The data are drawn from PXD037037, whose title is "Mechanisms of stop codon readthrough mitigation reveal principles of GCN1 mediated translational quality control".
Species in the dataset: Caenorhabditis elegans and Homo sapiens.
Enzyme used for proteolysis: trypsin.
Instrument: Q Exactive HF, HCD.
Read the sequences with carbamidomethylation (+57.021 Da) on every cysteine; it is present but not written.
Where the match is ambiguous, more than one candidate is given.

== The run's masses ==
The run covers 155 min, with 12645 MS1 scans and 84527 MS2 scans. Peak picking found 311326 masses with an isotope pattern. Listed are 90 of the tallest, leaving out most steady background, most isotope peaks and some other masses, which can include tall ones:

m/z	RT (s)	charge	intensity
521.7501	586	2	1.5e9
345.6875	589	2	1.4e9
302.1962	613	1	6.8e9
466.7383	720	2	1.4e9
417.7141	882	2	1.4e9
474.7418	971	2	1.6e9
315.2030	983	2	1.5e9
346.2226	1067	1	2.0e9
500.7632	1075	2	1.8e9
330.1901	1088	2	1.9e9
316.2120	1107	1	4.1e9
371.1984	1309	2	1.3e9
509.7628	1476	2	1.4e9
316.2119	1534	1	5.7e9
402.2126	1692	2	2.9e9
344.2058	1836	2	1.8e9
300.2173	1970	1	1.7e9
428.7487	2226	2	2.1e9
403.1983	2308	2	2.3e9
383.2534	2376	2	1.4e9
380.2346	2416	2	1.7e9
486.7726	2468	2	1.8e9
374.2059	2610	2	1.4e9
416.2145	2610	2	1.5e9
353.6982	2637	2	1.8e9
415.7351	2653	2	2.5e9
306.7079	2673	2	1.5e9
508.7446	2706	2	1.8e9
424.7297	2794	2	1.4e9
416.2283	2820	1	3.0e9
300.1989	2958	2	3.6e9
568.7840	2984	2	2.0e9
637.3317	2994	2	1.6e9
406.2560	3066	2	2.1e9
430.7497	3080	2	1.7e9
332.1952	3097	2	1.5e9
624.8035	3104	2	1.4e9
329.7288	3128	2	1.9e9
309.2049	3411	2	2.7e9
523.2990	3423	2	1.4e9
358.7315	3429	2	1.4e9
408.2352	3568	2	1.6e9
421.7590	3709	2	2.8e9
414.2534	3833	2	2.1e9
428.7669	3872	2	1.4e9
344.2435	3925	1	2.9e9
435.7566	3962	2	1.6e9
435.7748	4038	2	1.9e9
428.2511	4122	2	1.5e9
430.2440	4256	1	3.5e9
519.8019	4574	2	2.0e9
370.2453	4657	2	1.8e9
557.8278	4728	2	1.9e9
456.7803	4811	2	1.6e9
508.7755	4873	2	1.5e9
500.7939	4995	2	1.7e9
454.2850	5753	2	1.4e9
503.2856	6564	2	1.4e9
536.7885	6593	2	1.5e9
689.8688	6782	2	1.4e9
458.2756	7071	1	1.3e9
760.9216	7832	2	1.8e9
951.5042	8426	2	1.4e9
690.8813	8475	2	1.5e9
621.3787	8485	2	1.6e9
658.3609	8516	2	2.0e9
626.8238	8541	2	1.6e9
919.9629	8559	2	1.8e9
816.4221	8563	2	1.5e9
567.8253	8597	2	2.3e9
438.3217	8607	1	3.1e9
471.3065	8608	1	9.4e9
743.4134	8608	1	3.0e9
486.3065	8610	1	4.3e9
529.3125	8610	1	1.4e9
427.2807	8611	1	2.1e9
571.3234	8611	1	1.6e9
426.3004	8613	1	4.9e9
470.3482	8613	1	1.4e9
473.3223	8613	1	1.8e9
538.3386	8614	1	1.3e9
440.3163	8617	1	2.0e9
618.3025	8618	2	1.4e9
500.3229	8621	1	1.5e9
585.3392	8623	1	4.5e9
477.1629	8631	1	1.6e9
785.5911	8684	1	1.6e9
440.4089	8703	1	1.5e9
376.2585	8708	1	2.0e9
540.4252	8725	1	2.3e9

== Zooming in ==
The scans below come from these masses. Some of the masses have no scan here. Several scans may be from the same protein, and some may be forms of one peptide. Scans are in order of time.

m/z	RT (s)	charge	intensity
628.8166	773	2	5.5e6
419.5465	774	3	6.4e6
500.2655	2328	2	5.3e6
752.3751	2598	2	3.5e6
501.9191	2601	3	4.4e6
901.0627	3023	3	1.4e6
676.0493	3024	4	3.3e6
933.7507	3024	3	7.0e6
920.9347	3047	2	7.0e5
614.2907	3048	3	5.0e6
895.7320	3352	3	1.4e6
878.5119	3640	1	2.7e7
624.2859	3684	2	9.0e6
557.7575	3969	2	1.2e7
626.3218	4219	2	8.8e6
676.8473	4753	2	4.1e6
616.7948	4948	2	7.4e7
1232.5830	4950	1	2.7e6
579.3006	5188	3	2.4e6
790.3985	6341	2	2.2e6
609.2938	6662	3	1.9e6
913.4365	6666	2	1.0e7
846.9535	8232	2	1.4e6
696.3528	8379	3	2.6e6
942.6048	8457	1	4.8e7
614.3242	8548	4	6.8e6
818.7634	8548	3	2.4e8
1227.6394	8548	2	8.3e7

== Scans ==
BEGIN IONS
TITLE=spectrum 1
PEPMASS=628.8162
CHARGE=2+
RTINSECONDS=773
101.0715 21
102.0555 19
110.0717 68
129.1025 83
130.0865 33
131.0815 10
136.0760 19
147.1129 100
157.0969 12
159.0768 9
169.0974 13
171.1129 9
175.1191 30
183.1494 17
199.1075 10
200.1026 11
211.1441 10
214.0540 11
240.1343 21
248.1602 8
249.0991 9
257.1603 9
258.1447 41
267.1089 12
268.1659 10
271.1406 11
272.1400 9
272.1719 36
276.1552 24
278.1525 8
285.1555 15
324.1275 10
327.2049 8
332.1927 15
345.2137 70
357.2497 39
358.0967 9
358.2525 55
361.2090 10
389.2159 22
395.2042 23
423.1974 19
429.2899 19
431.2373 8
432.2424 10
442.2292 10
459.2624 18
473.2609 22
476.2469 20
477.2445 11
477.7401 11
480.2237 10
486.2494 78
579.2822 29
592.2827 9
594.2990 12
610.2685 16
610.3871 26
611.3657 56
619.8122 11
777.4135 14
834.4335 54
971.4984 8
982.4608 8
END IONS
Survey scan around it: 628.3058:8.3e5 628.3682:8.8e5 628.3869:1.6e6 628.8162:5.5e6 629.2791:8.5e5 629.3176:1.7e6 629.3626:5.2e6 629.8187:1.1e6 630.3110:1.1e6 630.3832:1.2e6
Peak identities:
147.1129 y1 +K
332.1927 y3 +GQ
389.2159 y4 +G
476.2469 y5 +S
777.4135 y8 +STL
834.4335 y9 +G
971.4984 y10 +H
486.2494 y10++
579.2822 y12++ +GE
157.0969 b2 +VG
423.1974 b4 +EH
480.2237 b5 +G
982.4608 b11
130.0865 y1-NH3
257.1603 y2-H2O
477.2445 y10-H2O++
477.7401 y10-NH3++
129.1025 a2
258.1447 a3
395.2042 a4
619.8122 parent-H2O++
249.0991 int(EH-H2O)
267.1089 int(EH)
101.0715 imm(Q)
102.0555 imm(E)
110.0717 imm(H)
Candidates:
* VGEHGSTLSGGQK (0.99)
Protein: ABC transmembrane type-1 domain-containing protein (haf-3, O17895)

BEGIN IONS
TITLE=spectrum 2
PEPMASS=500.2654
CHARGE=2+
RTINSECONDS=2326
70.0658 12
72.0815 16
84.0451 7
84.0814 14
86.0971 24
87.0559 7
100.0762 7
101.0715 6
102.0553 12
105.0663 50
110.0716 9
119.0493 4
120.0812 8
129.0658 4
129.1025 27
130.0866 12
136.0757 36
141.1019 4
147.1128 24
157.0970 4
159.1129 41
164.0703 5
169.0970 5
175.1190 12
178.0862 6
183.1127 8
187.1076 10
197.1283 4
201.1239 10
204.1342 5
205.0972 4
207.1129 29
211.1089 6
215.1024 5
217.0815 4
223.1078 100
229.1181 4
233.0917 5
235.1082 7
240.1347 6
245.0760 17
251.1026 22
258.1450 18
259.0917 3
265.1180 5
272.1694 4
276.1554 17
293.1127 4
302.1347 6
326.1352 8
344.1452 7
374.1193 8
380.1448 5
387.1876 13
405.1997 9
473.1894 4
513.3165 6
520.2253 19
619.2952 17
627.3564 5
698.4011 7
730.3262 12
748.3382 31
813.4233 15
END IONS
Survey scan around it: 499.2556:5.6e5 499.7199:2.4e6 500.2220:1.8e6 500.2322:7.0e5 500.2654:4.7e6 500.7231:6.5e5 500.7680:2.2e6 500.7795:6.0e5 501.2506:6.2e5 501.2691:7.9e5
Peak identities:
175.1190 y1 +R
513.3165 y5
627.3564 y6 +N
698.4011 y7 +A
813.4233 y8 +D
187.1076 b2 +SV
302.1347 b3 +D
169.0970 b2-H2O
159.1129 a2
70.0658 imm(P)
72.0815 imm(V)
86.0971 imm(L/I)
87.0559 imm(N)
Candidates:
* SVDANGPLAR (0.99)
Protein: Disintegrin and metalloproteinase domain-containing protein 10 homolog (sup-17, G5EFD9)

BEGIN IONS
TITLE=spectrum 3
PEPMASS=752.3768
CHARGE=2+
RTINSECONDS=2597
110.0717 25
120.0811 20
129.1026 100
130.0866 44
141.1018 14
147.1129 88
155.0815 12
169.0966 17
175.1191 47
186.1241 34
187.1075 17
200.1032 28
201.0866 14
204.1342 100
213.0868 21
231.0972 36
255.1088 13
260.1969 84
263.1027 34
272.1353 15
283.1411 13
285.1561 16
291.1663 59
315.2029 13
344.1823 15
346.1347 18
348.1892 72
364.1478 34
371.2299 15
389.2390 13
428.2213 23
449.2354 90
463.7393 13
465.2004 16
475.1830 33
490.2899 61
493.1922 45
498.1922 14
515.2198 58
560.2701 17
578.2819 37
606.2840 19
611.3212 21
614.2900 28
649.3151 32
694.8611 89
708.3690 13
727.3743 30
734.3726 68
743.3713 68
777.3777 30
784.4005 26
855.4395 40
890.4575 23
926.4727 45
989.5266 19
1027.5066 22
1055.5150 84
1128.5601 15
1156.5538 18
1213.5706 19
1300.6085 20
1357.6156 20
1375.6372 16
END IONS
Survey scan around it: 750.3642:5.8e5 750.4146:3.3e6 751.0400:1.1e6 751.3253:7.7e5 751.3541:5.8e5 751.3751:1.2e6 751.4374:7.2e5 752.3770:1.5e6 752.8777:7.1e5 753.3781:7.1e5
Peak identities:
147.1129 y1 +K
204.1342 y2 +G
291.1663 y3 +S
348.1892 y4 +G
449.2354 y5 +T
578.2819 y6 +E
649.3151 y7 +A
777.3777 y9 +GA
890.4575 y10 +L
989.5266 y11 +V
694.8611 y14++ +RQD
272.1353 b2 +DR
515.2198 b4 +QD
614.2900 b5 +V
727.3743 b6 +L
784.4005 b7 +G
855.4395 b8 +A
428.2213 b8++
926.4727 b9 +A
463.7393 b9++
1055.5150 b10 +E
1156.5538 b11 +T
1213.5706 b12 +G
1300.6085 b13 +S
1357.6156 b14 +G
129.1026 y1-H2O
130.0866 y1-NH3
186.1241 y2-H2O
187.1075 y2-NH3
560.2701 y6-H2O
255.1088 b2-NH3
498.1922 b4-NH3
1128.5601 a11
743.3713 parent-H2O++
200.1032 int(GAA)
201.0866 int(AE)
213.0868 int(ET-H2O)
231.0972 int(ET)
Candidates:
* DRQDVLGAAETGSGK (0.99)
Protein: ATP-dependent RNA helicase (CELE_F55F8.2, P91340)

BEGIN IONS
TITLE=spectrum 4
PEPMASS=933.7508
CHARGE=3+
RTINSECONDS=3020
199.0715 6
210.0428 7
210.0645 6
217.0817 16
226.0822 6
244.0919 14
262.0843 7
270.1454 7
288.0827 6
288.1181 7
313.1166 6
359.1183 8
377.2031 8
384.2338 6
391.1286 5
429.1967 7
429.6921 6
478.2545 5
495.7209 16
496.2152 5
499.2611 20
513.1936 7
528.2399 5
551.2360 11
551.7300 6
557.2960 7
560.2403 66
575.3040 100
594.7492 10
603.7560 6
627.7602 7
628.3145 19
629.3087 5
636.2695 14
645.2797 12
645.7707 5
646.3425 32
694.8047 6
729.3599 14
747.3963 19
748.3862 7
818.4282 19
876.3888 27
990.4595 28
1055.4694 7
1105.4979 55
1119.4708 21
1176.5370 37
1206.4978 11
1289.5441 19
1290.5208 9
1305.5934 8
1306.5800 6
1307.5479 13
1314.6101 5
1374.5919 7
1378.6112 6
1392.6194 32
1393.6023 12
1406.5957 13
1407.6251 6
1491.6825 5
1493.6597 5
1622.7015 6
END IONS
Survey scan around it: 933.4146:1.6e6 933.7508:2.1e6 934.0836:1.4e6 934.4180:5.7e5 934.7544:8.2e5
Peak identities: no ion series assigned
Candidates: no reliable match

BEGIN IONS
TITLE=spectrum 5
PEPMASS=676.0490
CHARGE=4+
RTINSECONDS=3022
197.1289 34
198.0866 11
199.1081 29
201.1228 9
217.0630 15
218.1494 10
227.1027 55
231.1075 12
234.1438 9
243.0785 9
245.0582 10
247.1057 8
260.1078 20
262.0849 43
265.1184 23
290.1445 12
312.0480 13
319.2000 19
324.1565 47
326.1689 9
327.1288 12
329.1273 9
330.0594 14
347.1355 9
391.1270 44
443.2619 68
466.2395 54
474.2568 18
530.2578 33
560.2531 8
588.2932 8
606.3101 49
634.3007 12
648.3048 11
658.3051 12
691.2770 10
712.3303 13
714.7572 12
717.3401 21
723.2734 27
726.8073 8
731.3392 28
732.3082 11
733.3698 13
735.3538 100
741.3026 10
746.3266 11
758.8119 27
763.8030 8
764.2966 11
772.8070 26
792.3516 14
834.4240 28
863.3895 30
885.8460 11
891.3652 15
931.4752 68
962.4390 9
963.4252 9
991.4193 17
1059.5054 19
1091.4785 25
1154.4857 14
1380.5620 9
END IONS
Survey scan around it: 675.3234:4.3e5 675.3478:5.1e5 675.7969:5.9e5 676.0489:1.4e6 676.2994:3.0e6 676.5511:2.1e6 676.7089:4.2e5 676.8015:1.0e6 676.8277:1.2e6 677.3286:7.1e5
Peak identities:
218.1494 y2 +AK
319.2000 y3 +T
606.3101 y6 +GTE
735.3538 y7 +E
834.4240 y8 +V
931.4752 y9 +P
466.2395 y9++
262.0849 b2 +M[Oxidation]N
391.1270 b3 +E
723.2734 b13++
772.8070 b14++ +V
885.8460 b16++ +PE
201.1228 y2-NH3
588.2932 y6-H2O
717.3401 y7-H2O
198.0866 b2-CH4SO
245.0582 b2-NH3
327.1288 b3-CH4SO
714.7572 b13-NH3++
763.8030 b14-H2O++
764.2966 b14-NH3++
197.1289 int(VP)
199.1081 int(PE-CO)
227.1027 int(PE)
324.1565 int(PEP)
326.1689 int(VPE)
Candidates:
* M[Oxidation]NEYGTSGEHEHGVPEPVEGTETAK (0.90)
Protein: Cleft lip and palate transmembrane protein 1 homolog (C36B7.6, Q966P8)

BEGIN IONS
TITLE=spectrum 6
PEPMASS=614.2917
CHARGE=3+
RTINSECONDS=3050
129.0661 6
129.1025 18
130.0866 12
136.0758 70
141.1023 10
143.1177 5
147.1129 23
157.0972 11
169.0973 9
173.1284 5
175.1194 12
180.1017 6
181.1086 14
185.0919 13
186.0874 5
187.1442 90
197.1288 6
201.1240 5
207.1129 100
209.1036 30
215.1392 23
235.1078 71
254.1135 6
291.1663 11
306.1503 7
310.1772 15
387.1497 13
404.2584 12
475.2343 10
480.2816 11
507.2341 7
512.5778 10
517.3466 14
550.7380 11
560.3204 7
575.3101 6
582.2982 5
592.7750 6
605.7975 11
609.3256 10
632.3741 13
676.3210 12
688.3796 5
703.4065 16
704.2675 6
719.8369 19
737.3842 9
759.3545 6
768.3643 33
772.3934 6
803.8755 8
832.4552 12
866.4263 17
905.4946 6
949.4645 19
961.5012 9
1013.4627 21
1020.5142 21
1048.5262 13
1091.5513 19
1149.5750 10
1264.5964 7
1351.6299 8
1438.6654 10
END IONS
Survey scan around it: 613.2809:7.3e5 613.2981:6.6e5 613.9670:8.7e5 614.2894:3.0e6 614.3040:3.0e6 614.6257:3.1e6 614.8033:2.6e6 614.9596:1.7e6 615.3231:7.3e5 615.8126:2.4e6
Peak identities:
147.1129 y1 +K
404.2584 y3 +TR
517.3466 y4 +L
632.3741 y5 +D
703.4065 y6 +A
832.4552 y7 +E
961.5012 y8 +E
1048.5262 y9 +S
1149.5750 y10 +T
1264.5964 y11 +D
1351.6299 y12 +S
676.3210 y12++
1438.6654 y13 +S
719.8369 y13++
768.3643 y14++ +P
512.5778 y14+++
803.8755 y15++ +A
235.1078 b2 +AY
129.1025 y1-H2O
130.0866 y1-NH3
759.3545 y14-H2O++
207.1129 a2
141.1023 int(AP-CO)
157.0972 int(PS-CO)
169.0973 int(AP)
185.0919 int(PS)
387.1497 int(PSSD)
136.0758 imm(Y)
Candidates:
* AYAPSSDTSEEADLTRK (0.99)
Protein: WD_REPEATS_REGION domain-containing protein (sec-31, G5EFY6)
Probably co-isolated: TLM[Oxidation]EQEGLYK (2+), giving b2 215.1392, y2 310.1772, y4 480.2816, y5 609.3256, y6 737.3842, y7 866.4263, y8 1013.4627

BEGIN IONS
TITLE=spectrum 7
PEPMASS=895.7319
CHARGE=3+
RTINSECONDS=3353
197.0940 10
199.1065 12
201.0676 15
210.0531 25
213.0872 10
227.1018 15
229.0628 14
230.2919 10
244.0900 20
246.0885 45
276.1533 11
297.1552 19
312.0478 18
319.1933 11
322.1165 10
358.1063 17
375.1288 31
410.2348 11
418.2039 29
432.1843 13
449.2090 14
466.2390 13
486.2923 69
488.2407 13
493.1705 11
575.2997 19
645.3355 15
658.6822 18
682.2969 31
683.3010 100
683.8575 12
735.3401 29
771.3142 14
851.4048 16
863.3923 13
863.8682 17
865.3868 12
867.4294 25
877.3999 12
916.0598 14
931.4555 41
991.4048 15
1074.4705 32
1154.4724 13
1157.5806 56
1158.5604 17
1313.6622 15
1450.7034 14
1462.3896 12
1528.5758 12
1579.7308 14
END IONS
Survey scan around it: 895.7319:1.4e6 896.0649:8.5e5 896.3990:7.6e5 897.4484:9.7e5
Against scan 5, the neutral mass is about 15.99 Da lighter. Recurring here: scan 5's y3, y7, y9 and y9++. Moved by the same mass: that scan's b2 to 246.0885, b3 to 375.1288.
Peak identities:
319.1933 y3 +TAK
735.3401 y7
931.4555 y9 +PV
466.2390 y9++
1157.5806 y11 +PE
1313.6622 y13 +GV
1450.7034 y14 +H
1579.7308 y15 +E
1074.4705 y21++
246.0885 b2 +MN
375.1288 b3 +E
1528.5758 b14
229.0628 b2-NH3
358.1063 b3-NH3
Candidates:
* MNEYGTSGEHEHGVPEPVEGTETAK (0.90)
Protein: Cleft lip and palate transmembrane protein 1 homolog (C36B7.6, Q966P8)

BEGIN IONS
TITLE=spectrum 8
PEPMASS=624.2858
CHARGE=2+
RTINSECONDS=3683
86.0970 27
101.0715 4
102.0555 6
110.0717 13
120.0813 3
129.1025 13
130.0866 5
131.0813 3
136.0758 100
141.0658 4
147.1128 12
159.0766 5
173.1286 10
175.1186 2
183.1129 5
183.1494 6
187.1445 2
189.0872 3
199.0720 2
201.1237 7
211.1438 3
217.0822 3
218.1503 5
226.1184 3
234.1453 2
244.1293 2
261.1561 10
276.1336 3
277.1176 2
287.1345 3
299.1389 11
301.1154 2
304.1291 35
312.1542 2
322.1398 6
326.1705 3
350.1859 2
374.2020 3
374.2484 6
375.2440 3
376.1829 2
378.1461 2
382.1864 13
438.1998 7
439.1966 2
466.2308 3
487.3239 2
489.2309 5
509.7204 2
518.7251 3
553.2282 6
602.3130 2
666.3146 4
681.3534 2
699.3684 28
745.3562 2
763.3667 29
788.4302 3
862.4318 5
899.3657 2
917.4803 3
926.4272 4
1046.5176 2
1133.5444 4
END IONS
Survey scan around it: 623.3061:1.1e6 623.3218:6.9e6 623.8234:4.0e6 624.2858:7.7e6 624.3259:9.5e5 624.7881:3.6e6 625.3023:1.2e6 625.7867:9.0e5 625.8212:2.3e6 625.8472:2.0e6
Peak identities:
147.1128 y1 +K
234.1453 y2 +S
438.1998 y4 +GM[Oxidation]
553.2282 y5 +D
277.1176 y5++
666.3146 y6 +L
763.3667 y7 +P
382.1864 y7++
926.4272 y8 +Y
159.0766 b2 +GT
322.1398 b3 +Y
129.1025 y1-H2O
130.0866 y1-NH3
374.2020 y4-CH4SO
489.2309 y5-CH4SO
602.3130 y6-CH4SO
699.3684 y7-CH4SO
745.3562 y7-H2O
350.1859 y7-CH4SO++
862.4318 y8-CH4SO
141.0658 b2-H2O
304.1291 b3-H2O
131.0813 a2
183.1494 int(PL-CO)
211.1438 int(PL)
326.1705 int(PLD)
86.0970 imm(L/I)
136.0758 imm(Y)
Candidates:
* GTYYPLDGM[Oxidation]SK (0.99)
Protein: arginine kinase (argk-1, O45518)

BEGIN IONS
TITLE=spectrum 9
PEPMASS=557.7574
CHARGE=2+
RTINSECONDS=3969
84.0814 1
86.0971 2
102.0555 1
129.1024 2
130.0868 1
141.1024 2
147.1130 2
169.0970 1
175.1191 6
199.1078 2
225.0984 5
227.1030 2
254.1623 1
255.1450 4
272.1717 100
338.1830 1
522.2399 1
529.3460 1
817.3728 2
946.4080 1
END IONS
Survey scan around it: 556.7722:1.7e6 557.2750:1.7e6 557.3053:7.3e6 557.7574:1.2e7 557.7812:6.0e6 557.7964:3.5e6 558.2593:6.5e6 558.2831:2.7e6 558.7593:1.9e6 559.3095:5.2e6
Peak identities:
147.1130 y1 +K
817.3728 y7
946.4080 y8 +E
522.2399 y9++ +P
169.0970 b2 +AP
129.1024 y1-H2O
130.0868 y1-NH3
141.1024 a2
84.0814 imm(K-NH3)
102.0555 imm(E)
Candidates:
* APEFSSFSDK (0.90)
Protein: Innexin-14 (inx-14, O62136)

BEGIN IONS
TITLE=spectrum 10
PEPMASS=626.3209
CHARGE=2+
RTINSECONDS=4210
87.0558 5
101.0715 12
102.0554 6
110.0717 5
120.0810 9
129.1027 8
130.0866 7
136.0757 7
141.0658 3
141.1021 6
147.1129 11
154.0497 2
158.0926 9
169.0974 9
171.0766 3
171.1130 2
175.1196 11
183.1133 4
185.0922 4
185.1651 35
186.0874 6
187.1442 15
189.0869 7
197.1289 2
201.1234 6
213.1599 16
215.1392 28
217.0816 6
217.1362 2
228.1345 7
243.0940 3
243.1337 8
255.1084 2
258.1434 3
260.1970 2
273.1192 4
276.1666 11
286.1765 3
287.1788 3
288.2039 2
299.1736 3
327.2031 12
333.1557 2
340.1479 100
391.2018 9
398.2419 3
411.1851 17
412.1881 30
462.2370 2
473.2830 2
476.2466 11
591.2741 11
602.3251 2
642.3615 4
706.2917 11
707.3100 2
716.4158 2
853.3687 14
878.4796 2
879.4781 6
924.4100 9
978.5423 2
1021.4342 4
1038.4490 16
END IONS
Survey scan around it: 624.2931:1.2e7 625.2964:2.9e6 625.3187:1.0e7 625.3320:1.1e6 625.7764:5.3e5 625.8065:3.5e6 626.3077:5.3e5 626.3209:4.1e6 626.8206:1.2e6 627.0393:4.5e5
Peak identities:
147.1129 y1 +K
391.2018 y3 +PM[Oxidation]
462.2370 y4 +A
243.1337 b2 +IE
129.1027 y1-H2O
130.0866 y1-NH3
327.2031 y3-CH4SO
398.2419 y4-CH4SO
642.3615 y6-CH4SO
215.1392 a2
102.0554 imm(E)
120.0810 imm(F)
Candidates:
* IETTTPFAPM[Oxidation]K (0.90)
Protein: CYtochrome P450 family (cyp-34a8, O44658)

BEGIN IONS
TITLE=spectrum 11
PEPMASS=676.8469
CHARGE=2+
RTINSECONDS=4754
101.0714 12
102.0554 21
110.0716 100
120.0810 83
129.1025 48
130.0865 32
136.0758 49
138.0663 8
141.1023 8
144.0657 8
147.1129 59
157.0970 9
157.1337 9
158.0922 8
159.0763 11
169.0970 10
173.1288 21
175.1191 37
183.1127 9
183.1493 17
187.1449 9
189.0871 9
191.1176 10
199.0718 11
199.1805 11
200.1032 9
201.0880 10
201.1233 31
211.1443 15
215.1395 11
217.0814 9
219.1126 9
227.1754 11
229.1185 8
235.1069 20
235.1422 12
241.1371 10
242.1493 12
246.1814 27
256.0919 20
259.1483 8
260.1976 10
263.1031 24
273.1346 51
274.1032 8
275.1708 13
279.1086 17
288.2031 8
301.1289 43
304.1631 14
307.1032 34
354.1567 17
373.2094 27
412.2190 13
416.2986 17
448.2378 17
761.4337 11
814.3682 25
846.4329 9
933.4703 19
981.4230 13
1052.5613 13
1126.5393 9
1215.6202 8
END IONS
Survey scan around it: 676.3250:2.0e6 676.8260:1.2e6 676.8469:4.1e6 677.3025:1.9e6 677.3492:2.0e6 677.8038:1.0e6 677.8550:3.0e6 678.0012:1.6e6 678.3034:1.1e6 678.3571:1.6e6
Peak identities:
147.1129 y1 +K
246.1814 y2 +V
448.2378 y4 +SD
761.4337 y7 +LSI
1052.5613 y10 +AGY
1215.6202 y11 +Y
301.1289 b2 +HY
129.1025 y1-H2O
130.0865 y1-NH3
354.1567 b3-H2O
273.1346 a2
110.0716 imm(H)
136.0758 imm(Y)
Candidates:
* HYAGYLSISDVK (0.99)
Protein: Carboxypeptidase (ctsa-4.2, O76725)

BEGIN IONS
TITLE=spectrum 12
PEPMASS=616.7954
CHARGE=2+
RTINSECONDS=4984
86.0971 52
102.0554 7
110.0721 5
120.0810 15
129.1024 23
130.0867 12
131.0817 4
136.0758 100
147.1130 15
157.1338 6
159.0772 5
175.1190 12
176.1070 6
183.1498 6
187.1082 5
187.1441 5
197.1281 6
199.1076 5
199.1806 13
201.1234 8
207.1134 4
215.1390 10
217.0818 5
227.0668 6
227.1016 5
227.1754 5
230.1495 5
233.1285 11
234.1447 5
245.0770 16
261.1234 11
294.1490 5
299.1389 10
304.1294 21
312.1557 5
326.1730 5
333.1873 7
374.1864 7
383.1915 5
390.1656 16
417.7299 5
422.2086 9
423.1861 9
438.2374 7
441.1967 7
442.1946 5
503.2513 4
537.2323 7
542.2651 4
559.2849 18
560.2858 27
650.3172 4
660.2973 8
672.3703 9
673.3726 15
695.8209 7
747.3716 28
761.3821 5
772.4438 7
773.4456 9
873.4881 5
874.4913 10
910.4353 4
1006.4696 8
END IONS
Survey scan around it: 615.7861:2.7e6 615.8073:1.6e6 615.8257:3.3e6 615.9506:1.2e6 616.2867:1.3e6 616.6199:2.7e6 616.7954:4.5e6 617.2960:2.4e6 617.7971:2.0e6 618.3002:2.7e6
Peak identities:
147.1130 y1 +K
234.1447 y2 +S
422.2086 y4 +GM
537.2323 y5 +D
650.3172 y6 +L
747.3716 y7 +P
374.1864 y7++
910.4353 y8 +Y
159.0772 b2 +GT
129.1024 y1-H2O
130.0867 y1-NH3
304.1294 b3-H2O
131.0817 a2
294.1490 a3
326.1730 int(PLD)
383.1915 int(PLDG)
86.0971 imm(L/I)
136.0758 imm(Y)
Candidates:
* GTYYPLDGMSK picked at isotope +1 (0.90)
Protein: arginine kinase (argk-1, O45518)

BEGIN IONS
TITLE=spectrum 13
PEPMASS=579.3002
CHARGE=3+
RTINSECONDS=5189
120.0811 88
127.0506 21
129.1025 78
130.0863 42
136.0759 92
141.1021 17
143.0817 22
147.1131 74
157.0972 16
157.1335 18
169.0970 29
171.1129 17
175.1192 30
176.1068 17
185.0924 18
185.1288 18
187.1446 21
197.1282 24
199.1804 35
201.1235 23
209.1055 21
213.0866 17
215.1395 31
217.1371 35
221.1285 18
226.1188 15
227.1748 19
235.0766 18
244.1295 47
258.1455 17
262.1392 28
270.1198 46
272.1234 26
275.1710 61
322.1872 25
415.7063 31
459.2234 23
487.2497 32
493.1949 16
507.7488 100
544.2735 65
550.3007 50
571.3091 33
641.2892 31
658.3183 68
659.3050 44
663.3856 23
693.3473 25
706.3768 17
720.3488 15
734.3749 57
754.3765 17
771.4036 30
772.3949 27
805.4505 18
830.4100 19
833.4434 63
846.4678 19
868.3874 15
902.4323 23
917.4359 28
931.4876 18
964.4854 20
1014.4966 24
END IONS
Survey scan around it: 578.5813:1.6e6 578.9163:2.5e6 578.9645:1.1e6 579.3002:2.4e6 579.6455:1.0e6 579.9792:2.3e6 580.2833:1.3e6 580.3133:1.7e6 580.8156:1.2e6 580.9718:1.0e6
Peak identities:
147.1131 y1 +K
275.1710 y3 +GA
487.2497 y5 +PD
244.1295 y5++
544.2735 y6 +G
658.3183 y7 +N
771.4036 y8 +L
902.4323 y9 +M
571.3091 b5
734.3749 b6 +Y
833.4434 b7 +V
964.4854 b8 +M
129.1025 y1-H2O
130.0863 y1-NH3
201.1235 y2-NH3
258.1455 y3-NH3
641.2892 y7-NH3
754.3765 y8-NH3
706.3768 a6
805.4505 a7
493.1949 int(EEAY)
136.0759 imm(Y)
Candidates:
* KIEEAYVMLNGPDGAK picked at isotope +1 (0.99)
Protein: arginine kinase (argk-1, O45518)

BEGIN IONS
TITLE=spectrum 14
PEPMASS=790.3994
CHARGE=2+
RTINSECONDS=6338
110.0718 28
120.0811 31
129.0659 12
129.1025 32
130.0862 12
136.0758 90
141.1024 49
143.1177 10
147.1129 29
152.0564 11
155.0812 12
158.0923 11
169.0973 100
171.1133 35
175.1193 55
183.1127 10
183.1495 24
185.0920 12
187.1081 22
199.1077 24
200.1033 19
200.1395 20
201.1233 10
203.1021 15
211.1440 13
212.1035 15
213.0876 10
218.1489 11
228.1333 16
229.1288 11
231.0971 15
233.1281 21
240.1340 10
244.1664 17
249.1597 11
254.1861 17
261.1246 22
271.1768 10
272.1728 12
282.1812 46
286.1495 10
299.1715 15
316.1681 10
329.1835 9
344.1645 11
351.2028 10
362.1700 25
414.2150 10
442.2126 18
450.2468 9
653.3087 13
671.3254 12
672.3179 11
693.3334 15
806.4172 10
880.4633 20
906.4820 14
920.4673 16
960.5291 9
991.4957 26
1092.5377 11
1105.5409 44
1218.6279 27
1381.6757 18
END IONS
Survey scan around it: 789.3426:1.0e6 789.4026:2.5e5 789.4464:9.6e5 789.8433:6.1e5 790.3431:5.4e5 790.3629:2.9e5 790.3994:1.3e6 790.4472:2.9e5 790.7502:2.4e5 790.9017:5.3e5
Peak identities:
175.1193 y1 +R
450.2468 y3 +FQ
693.3334 y5 +NE
806.4172 y6 +I
920.4673 y7 +N
991.4957 y8 +A
1105.5409 y9 +N
1218.6279 y10 +L
1381.6757 y11 +Y
199.1077 b2 +TP
362.1700 b3 +Y
158.0923 y1-NH3
286.1495 y2-NH3
344.1645 b3-H2O
171.1133 a2
299.1715 int(LNA)
120.0811 imm(F)
136.0758 imm(Y)
Candidates:
* TPYLNANINEFQR (0.99)
Protein: CYtochrome P450 family (cyp-34a8, O44658)

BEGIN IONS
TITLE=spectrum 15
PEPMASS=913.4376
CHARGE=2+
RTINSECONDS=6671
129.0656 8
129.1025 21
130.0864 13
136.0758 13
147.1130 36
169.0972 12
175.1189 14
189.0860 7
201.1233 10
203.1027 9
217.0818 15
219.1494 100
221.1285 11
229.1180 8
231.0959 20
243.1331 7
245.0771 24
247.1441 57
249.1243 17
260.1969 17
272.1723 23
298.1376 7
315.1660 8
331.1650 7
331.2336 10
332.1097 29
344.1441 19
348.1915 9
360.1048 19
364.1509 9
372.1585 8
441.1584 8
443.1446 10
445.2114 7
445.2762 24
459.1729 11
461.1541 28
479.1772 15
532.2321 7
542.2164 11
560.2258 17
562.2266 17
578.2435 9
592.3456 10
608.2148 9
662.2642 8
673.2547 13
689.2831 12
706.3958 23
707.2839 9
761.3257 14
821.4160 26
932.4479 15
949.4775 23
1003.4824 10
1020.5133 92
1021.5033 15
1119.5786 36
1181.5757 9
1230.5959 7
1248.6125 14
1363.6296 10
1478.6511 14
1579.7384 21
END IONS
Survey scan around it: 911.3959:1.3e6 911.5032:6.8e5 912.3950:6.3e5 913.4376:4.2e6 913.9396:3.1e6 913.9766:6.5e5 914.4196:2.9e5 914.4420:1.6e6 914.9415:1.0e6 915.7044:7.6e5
Peak identities:
147.1130 y1 +K
260.1969 y2 +L
331.2336 y3 +A
445.2762 y4 +N
592.3456 y5 +F
706.3958 y6 +N
821.4160 y7 +D
949.4775 y8 +Q
1020.5133 y9 +A
1119.5786 y10 +V
1248.6125 y11 +E
1579.7384 y14 +TDD
247.1441 b2 +VF
348.1915 b3 +T
578.2435 b5 +DD
707.2839 b6 +E
129.1025 y1-H2O
130.0864 y1-NH3
932.4479 y8-NH3
1003.4824 y9-NH3
1230.5959 y11-H2O
445.2114 b4-H2O
689.2831 b6-H2O
219.1494 a2
189.0860 int(TD-CO)
201.1233 int(EV-CO)
217.0818 int(TD)
221.1285 int(FT-CO)
229.1180 int(EV)
245.0771 int(DE)
249.1243 int(FT)
332.1097 int(TDD)
344.1441 int(DEV)
360.1048 int(DDE)
364.1509 int(FTD)
459.1729 int(DDEV)
461.1541 int(TDDE)
479.1772 int(FTDD)
Candidates:
* VFTDDEVAQDNFNALK (0.99)
Protein: Carboxypeptidase (ctsa-4.2, O76725)

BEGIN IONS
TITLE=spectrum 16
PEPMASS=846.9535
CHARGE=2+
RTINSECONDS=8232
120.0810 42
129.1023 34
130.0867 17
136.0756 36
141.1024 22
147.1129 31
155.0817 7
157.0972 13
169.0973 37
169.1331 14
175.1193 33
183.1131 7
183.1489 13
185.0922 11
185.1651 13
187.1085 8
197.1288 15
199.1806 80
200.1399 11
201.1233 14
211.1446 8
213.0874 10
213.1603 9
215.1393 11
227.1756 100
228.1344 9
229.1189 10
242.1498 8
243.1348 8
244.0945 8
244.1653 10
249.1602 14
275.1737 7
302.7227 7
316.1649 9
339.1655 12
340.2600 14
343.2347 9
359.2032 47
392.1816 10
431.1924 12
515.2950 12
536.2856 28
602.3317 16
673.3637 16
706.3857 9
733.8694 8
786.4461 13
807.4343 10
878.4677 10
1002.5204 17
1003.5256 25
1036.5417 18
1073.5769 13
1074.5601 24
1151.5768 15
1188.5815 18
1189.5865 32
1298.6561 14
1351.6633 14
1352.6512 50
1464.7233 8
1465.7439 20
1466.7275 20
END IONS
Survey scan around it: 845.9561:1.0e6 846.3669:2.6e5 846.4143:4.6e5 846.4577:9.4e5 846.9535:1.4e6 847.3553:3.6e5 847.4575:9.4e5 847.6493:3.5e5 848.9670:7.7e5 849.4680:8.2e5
Peak identities:
175.1193 y1 +R
536.2856 y4 +PYT
706.3857 y6 +GI
807.4343 y7 +T
878.4677 y8 +A
1036.5417 y10 +GT
1151.5768 y11 +D
1298.6561 y12 +F
1466.7275 y14 +PA
733.8694 y14++
227.1756 b2 +LL
1351.6633 y13-H2O
1352.6512 y13-NH3
199.1806 a2
141.1024 int(PA-CO)
169.0973 int(PA)
183.1489 int(LP-CO)
211.1446 int(LP)
316.1649 int(PAF)
431.1924 int(PAFD)
120.0810 imm(F)
136.0756 imm(Y)
Candidates:
* LLPAFDGTATGIPYTR (0.99)
Protein: alpha-1,2-Mannosidase (C47E12.3, Q18679)

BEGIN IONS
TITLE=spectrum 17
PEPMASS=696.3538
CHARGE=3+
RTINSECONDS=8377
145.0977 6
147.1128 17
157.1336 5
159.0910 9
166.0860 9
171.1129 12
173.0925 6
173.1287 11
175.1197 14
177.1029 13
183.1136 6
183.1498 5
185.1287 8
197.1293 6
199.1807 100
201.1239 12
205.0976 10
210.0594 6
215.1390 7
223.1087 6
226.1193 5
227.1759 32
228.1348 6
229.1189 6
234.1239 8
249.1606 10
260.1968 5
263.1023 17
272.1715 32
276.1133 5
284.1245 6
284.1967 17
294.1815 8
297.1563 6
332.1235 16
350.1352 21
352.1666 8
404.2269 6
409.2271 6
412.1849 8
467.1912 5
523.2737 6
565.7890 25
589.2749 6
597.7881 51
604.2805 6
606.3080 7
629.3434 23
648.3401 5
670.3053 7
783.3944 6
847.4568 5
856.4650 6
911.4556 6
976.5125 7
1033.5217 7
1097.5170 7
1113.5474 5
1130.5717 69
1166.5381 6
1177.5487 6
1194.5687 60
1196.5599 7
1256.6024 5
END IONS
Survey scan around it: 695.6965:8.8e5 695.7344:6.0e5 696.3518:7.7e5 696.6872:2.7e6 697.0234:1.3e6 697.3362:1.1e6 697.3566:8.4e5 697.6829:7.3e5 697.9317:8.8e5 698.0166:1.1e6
Peak identities:
175.1197 y1 +R
272.1715 y2 +P
409.2271 y3 +H
523.2737 y4 +N
670.3053 y5 +M[Oxidation]
783.3944 y6 +I
911.4556 y7 +Q
1097.5170 y9 +GE
1194.5687 y10 +P
597.7881 y10++
227.1759 b2 +LI
284.1967 b3 +G
606.3080 y5-CH4SO
847.4568 y7-CH4SO
1033.5217 y9-CH4SO
1130.5717 y10-CH4SO
1177.5487 y10-NH3
565.7890 y10-CH4SO++
589.2749 y10-NH3++
199.1807 a2
171.1129 int(IG)
173.1287 int(SI-CO)
177.1029 int(GF-CO)
183.1136 int(SI-H2O)
201.1239 int(SI)
205.0976 int(GF)
263.1023 int(FD)
284.1245 int(PGE)
332.1235 int(FDS-H2O)
350.1352 int(FDS)
352.1666 int(GFF)
412.1849 int(PGEQ)
467.1912 int(GFFD)
Candidates:
* LIGFFDSIPGEQIM[Oxidation]NHPR (0.99)
Protein: Chitobiosyldiphosphodolichol beta-mannosyltransferase (algn-1, Q22797)

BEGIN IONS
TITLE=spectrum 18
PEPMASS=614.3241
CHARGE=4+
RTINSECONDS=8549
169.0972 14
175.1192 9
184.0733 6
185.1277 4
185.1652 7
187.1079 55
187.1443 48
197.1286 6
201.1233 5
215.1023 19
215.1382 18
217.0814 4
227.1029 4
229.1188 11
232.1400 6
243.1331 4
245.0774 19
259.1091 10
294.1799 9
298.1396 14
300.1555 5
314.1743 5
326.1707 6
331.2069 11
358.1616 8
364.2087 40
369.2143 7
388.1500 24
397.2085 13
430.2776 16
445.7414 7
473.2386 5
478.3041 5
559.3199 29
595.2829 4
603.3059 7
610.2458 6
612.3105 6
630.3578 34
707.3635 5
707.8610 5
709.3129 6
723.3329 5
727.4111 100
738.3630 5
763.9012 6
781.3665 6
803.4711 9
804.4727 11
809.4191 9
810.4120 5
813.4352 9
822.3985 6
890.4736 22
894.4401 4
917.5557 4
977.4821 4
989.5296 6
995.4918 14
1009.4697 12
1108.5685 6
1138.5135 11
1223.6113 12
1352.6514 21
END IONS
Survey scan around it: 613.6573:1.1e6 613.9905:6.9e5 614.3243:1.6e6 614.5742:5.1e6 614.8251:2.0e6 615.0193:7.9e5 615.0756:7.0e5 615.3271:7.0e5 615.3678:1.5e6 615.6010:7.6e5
Peak identities:
175.1192 y1 +R
232.1400 y2 +G
331.2069 y3 +V
430.2776 y4 +V
559.3199 y5 +E
630.3578 y6 +A
727.4111 y7 +P
364.2087 y7++
890.4736 y8 +Y
445.7414 y8++
989.5296 y9 +V
215.1382 b2 +TL
809.4191 b8
995.4918 b9 +W
1108.5685 b10 +L
1223.6113 b11 +D
612.3105 b11++
1352.6514 b12 +E
197.1286 b2-H2O
369.2143 b4-H2O
977.4821 b9-H2O
603.3059 b11-H2O++
187.1443 a2
169.0972 int(PA)
201.1233 int(LD-CO)
217.0814 int(DE-CO)
229.1188 int(LD)
243.1331 int(EL)
245.0774 int(DE)
298.1396 int(PAE)
300.1555 int(AEV)
358.1616 int(LDE)
397.2085 int(PAEV)
Candidates:
* TLTAVHDAWLDELVYPAEVVGR (0.99)
Protein: Small ribosomal subunit protein eS7 (rps-7, Q23312)

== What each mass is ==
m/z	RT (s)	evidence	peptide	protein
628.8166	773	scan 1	VGEHGSTLSGGQK	haf-3
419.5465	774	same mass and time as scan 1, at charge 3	VGEHGSTLSGGQK	haf-3
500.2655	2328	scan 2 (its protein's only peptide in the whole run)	SVDANGPLAR	sup-17 (rests on one peptide)
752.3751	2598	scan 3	DRQDVLGAAETGSGK	ATP-dependent RNA helicase (P91340)
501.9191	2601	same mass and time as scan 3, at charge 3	DRQDVLGAAETGSGK	ATP-dependent RNA helicase (P91340)
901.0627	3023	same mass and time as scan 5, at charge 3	M[Oxidation]NEYGTSGEHEHGVPEPVEGTETAK	C36B7.6
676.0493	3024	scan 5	M[Oxidation]NEYGTSGEHEHGVPEPVEGTETAK	C36B7.6
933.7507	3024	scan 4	unlabelled	-
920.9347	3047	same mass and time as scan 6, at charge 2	AYAPSSDTSEEADLTRK	sec-31
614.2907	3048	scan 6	AYAPSSDTSEEADLTRK	sec-31
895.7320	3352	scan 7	MNEYGTSGEHEHGVPEPVEGTETAK	C36B7.6
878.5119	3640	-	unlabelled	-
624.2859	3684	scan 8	GTYYPLDGM[Oxidation]SK	argk-1
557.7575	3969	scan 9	APEFSSFSDK	inx-14
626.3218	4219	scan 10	IETTTPFAPM[Oxidation]K	cyp-34a8
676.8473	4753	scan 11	HYAGYLSISDVK	ctsa-4.2
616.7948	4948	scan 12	GTYYPLDGMSK picked at isotope +1	argk-1
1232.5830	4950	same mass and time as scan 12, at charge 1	GTYYPLDGMSK picked at isotope +1	argk-1
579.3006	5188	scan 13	KIEEAYVMLNGPDGAK picked at isotope +1	argk-1
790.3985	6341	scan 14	TPYLNANINEFQR	cyp-34a8
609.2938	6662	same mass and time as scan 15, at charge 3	VFTDDEVAQDNFNALK	ctsa-4.2
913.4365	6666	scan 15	VFTDDEVAQDNFNALK	ctsa-4.2
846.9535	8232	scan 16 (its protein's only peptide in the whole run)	LLPAFDGTATGIPYTR	C47E12.3 (rests on one peptide)
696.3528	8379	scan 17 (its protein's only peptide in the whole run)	LIGFFDSIPGEQIM[Oxidation]NHPR	algn-1 (rests on one peptide)
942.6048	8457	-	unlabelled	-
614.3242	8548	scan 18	TLTAVHDAWLDELVYPAEVVGR	rps-7
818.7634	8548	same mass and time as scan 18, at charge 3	TLTAVHDAWLDELVYPAEVVGR	rps-7
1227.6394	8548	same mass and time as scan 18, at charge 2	TLTAVHDAWLDELVYPAEVVGR	rps-7

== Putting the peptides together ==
- Scans 8, 12 and 13: 2 peptides of arginine kinase (argk-1, O45518). These scans cover residues 21-36 and 181-191 of its 372 residues.
- Scans 10 and 14: 2 peptides of CYtochrome P450 family (cyp-34a8, O44658). These scans cover residues 356-368 and 475-485 of its 499 residues.
- Scans 11 and 15: 2 peptides of Carboxypeptidase (ctsa-4.2, O76725). These scans cover residues 36-47 and 130-145 of its 512 residues.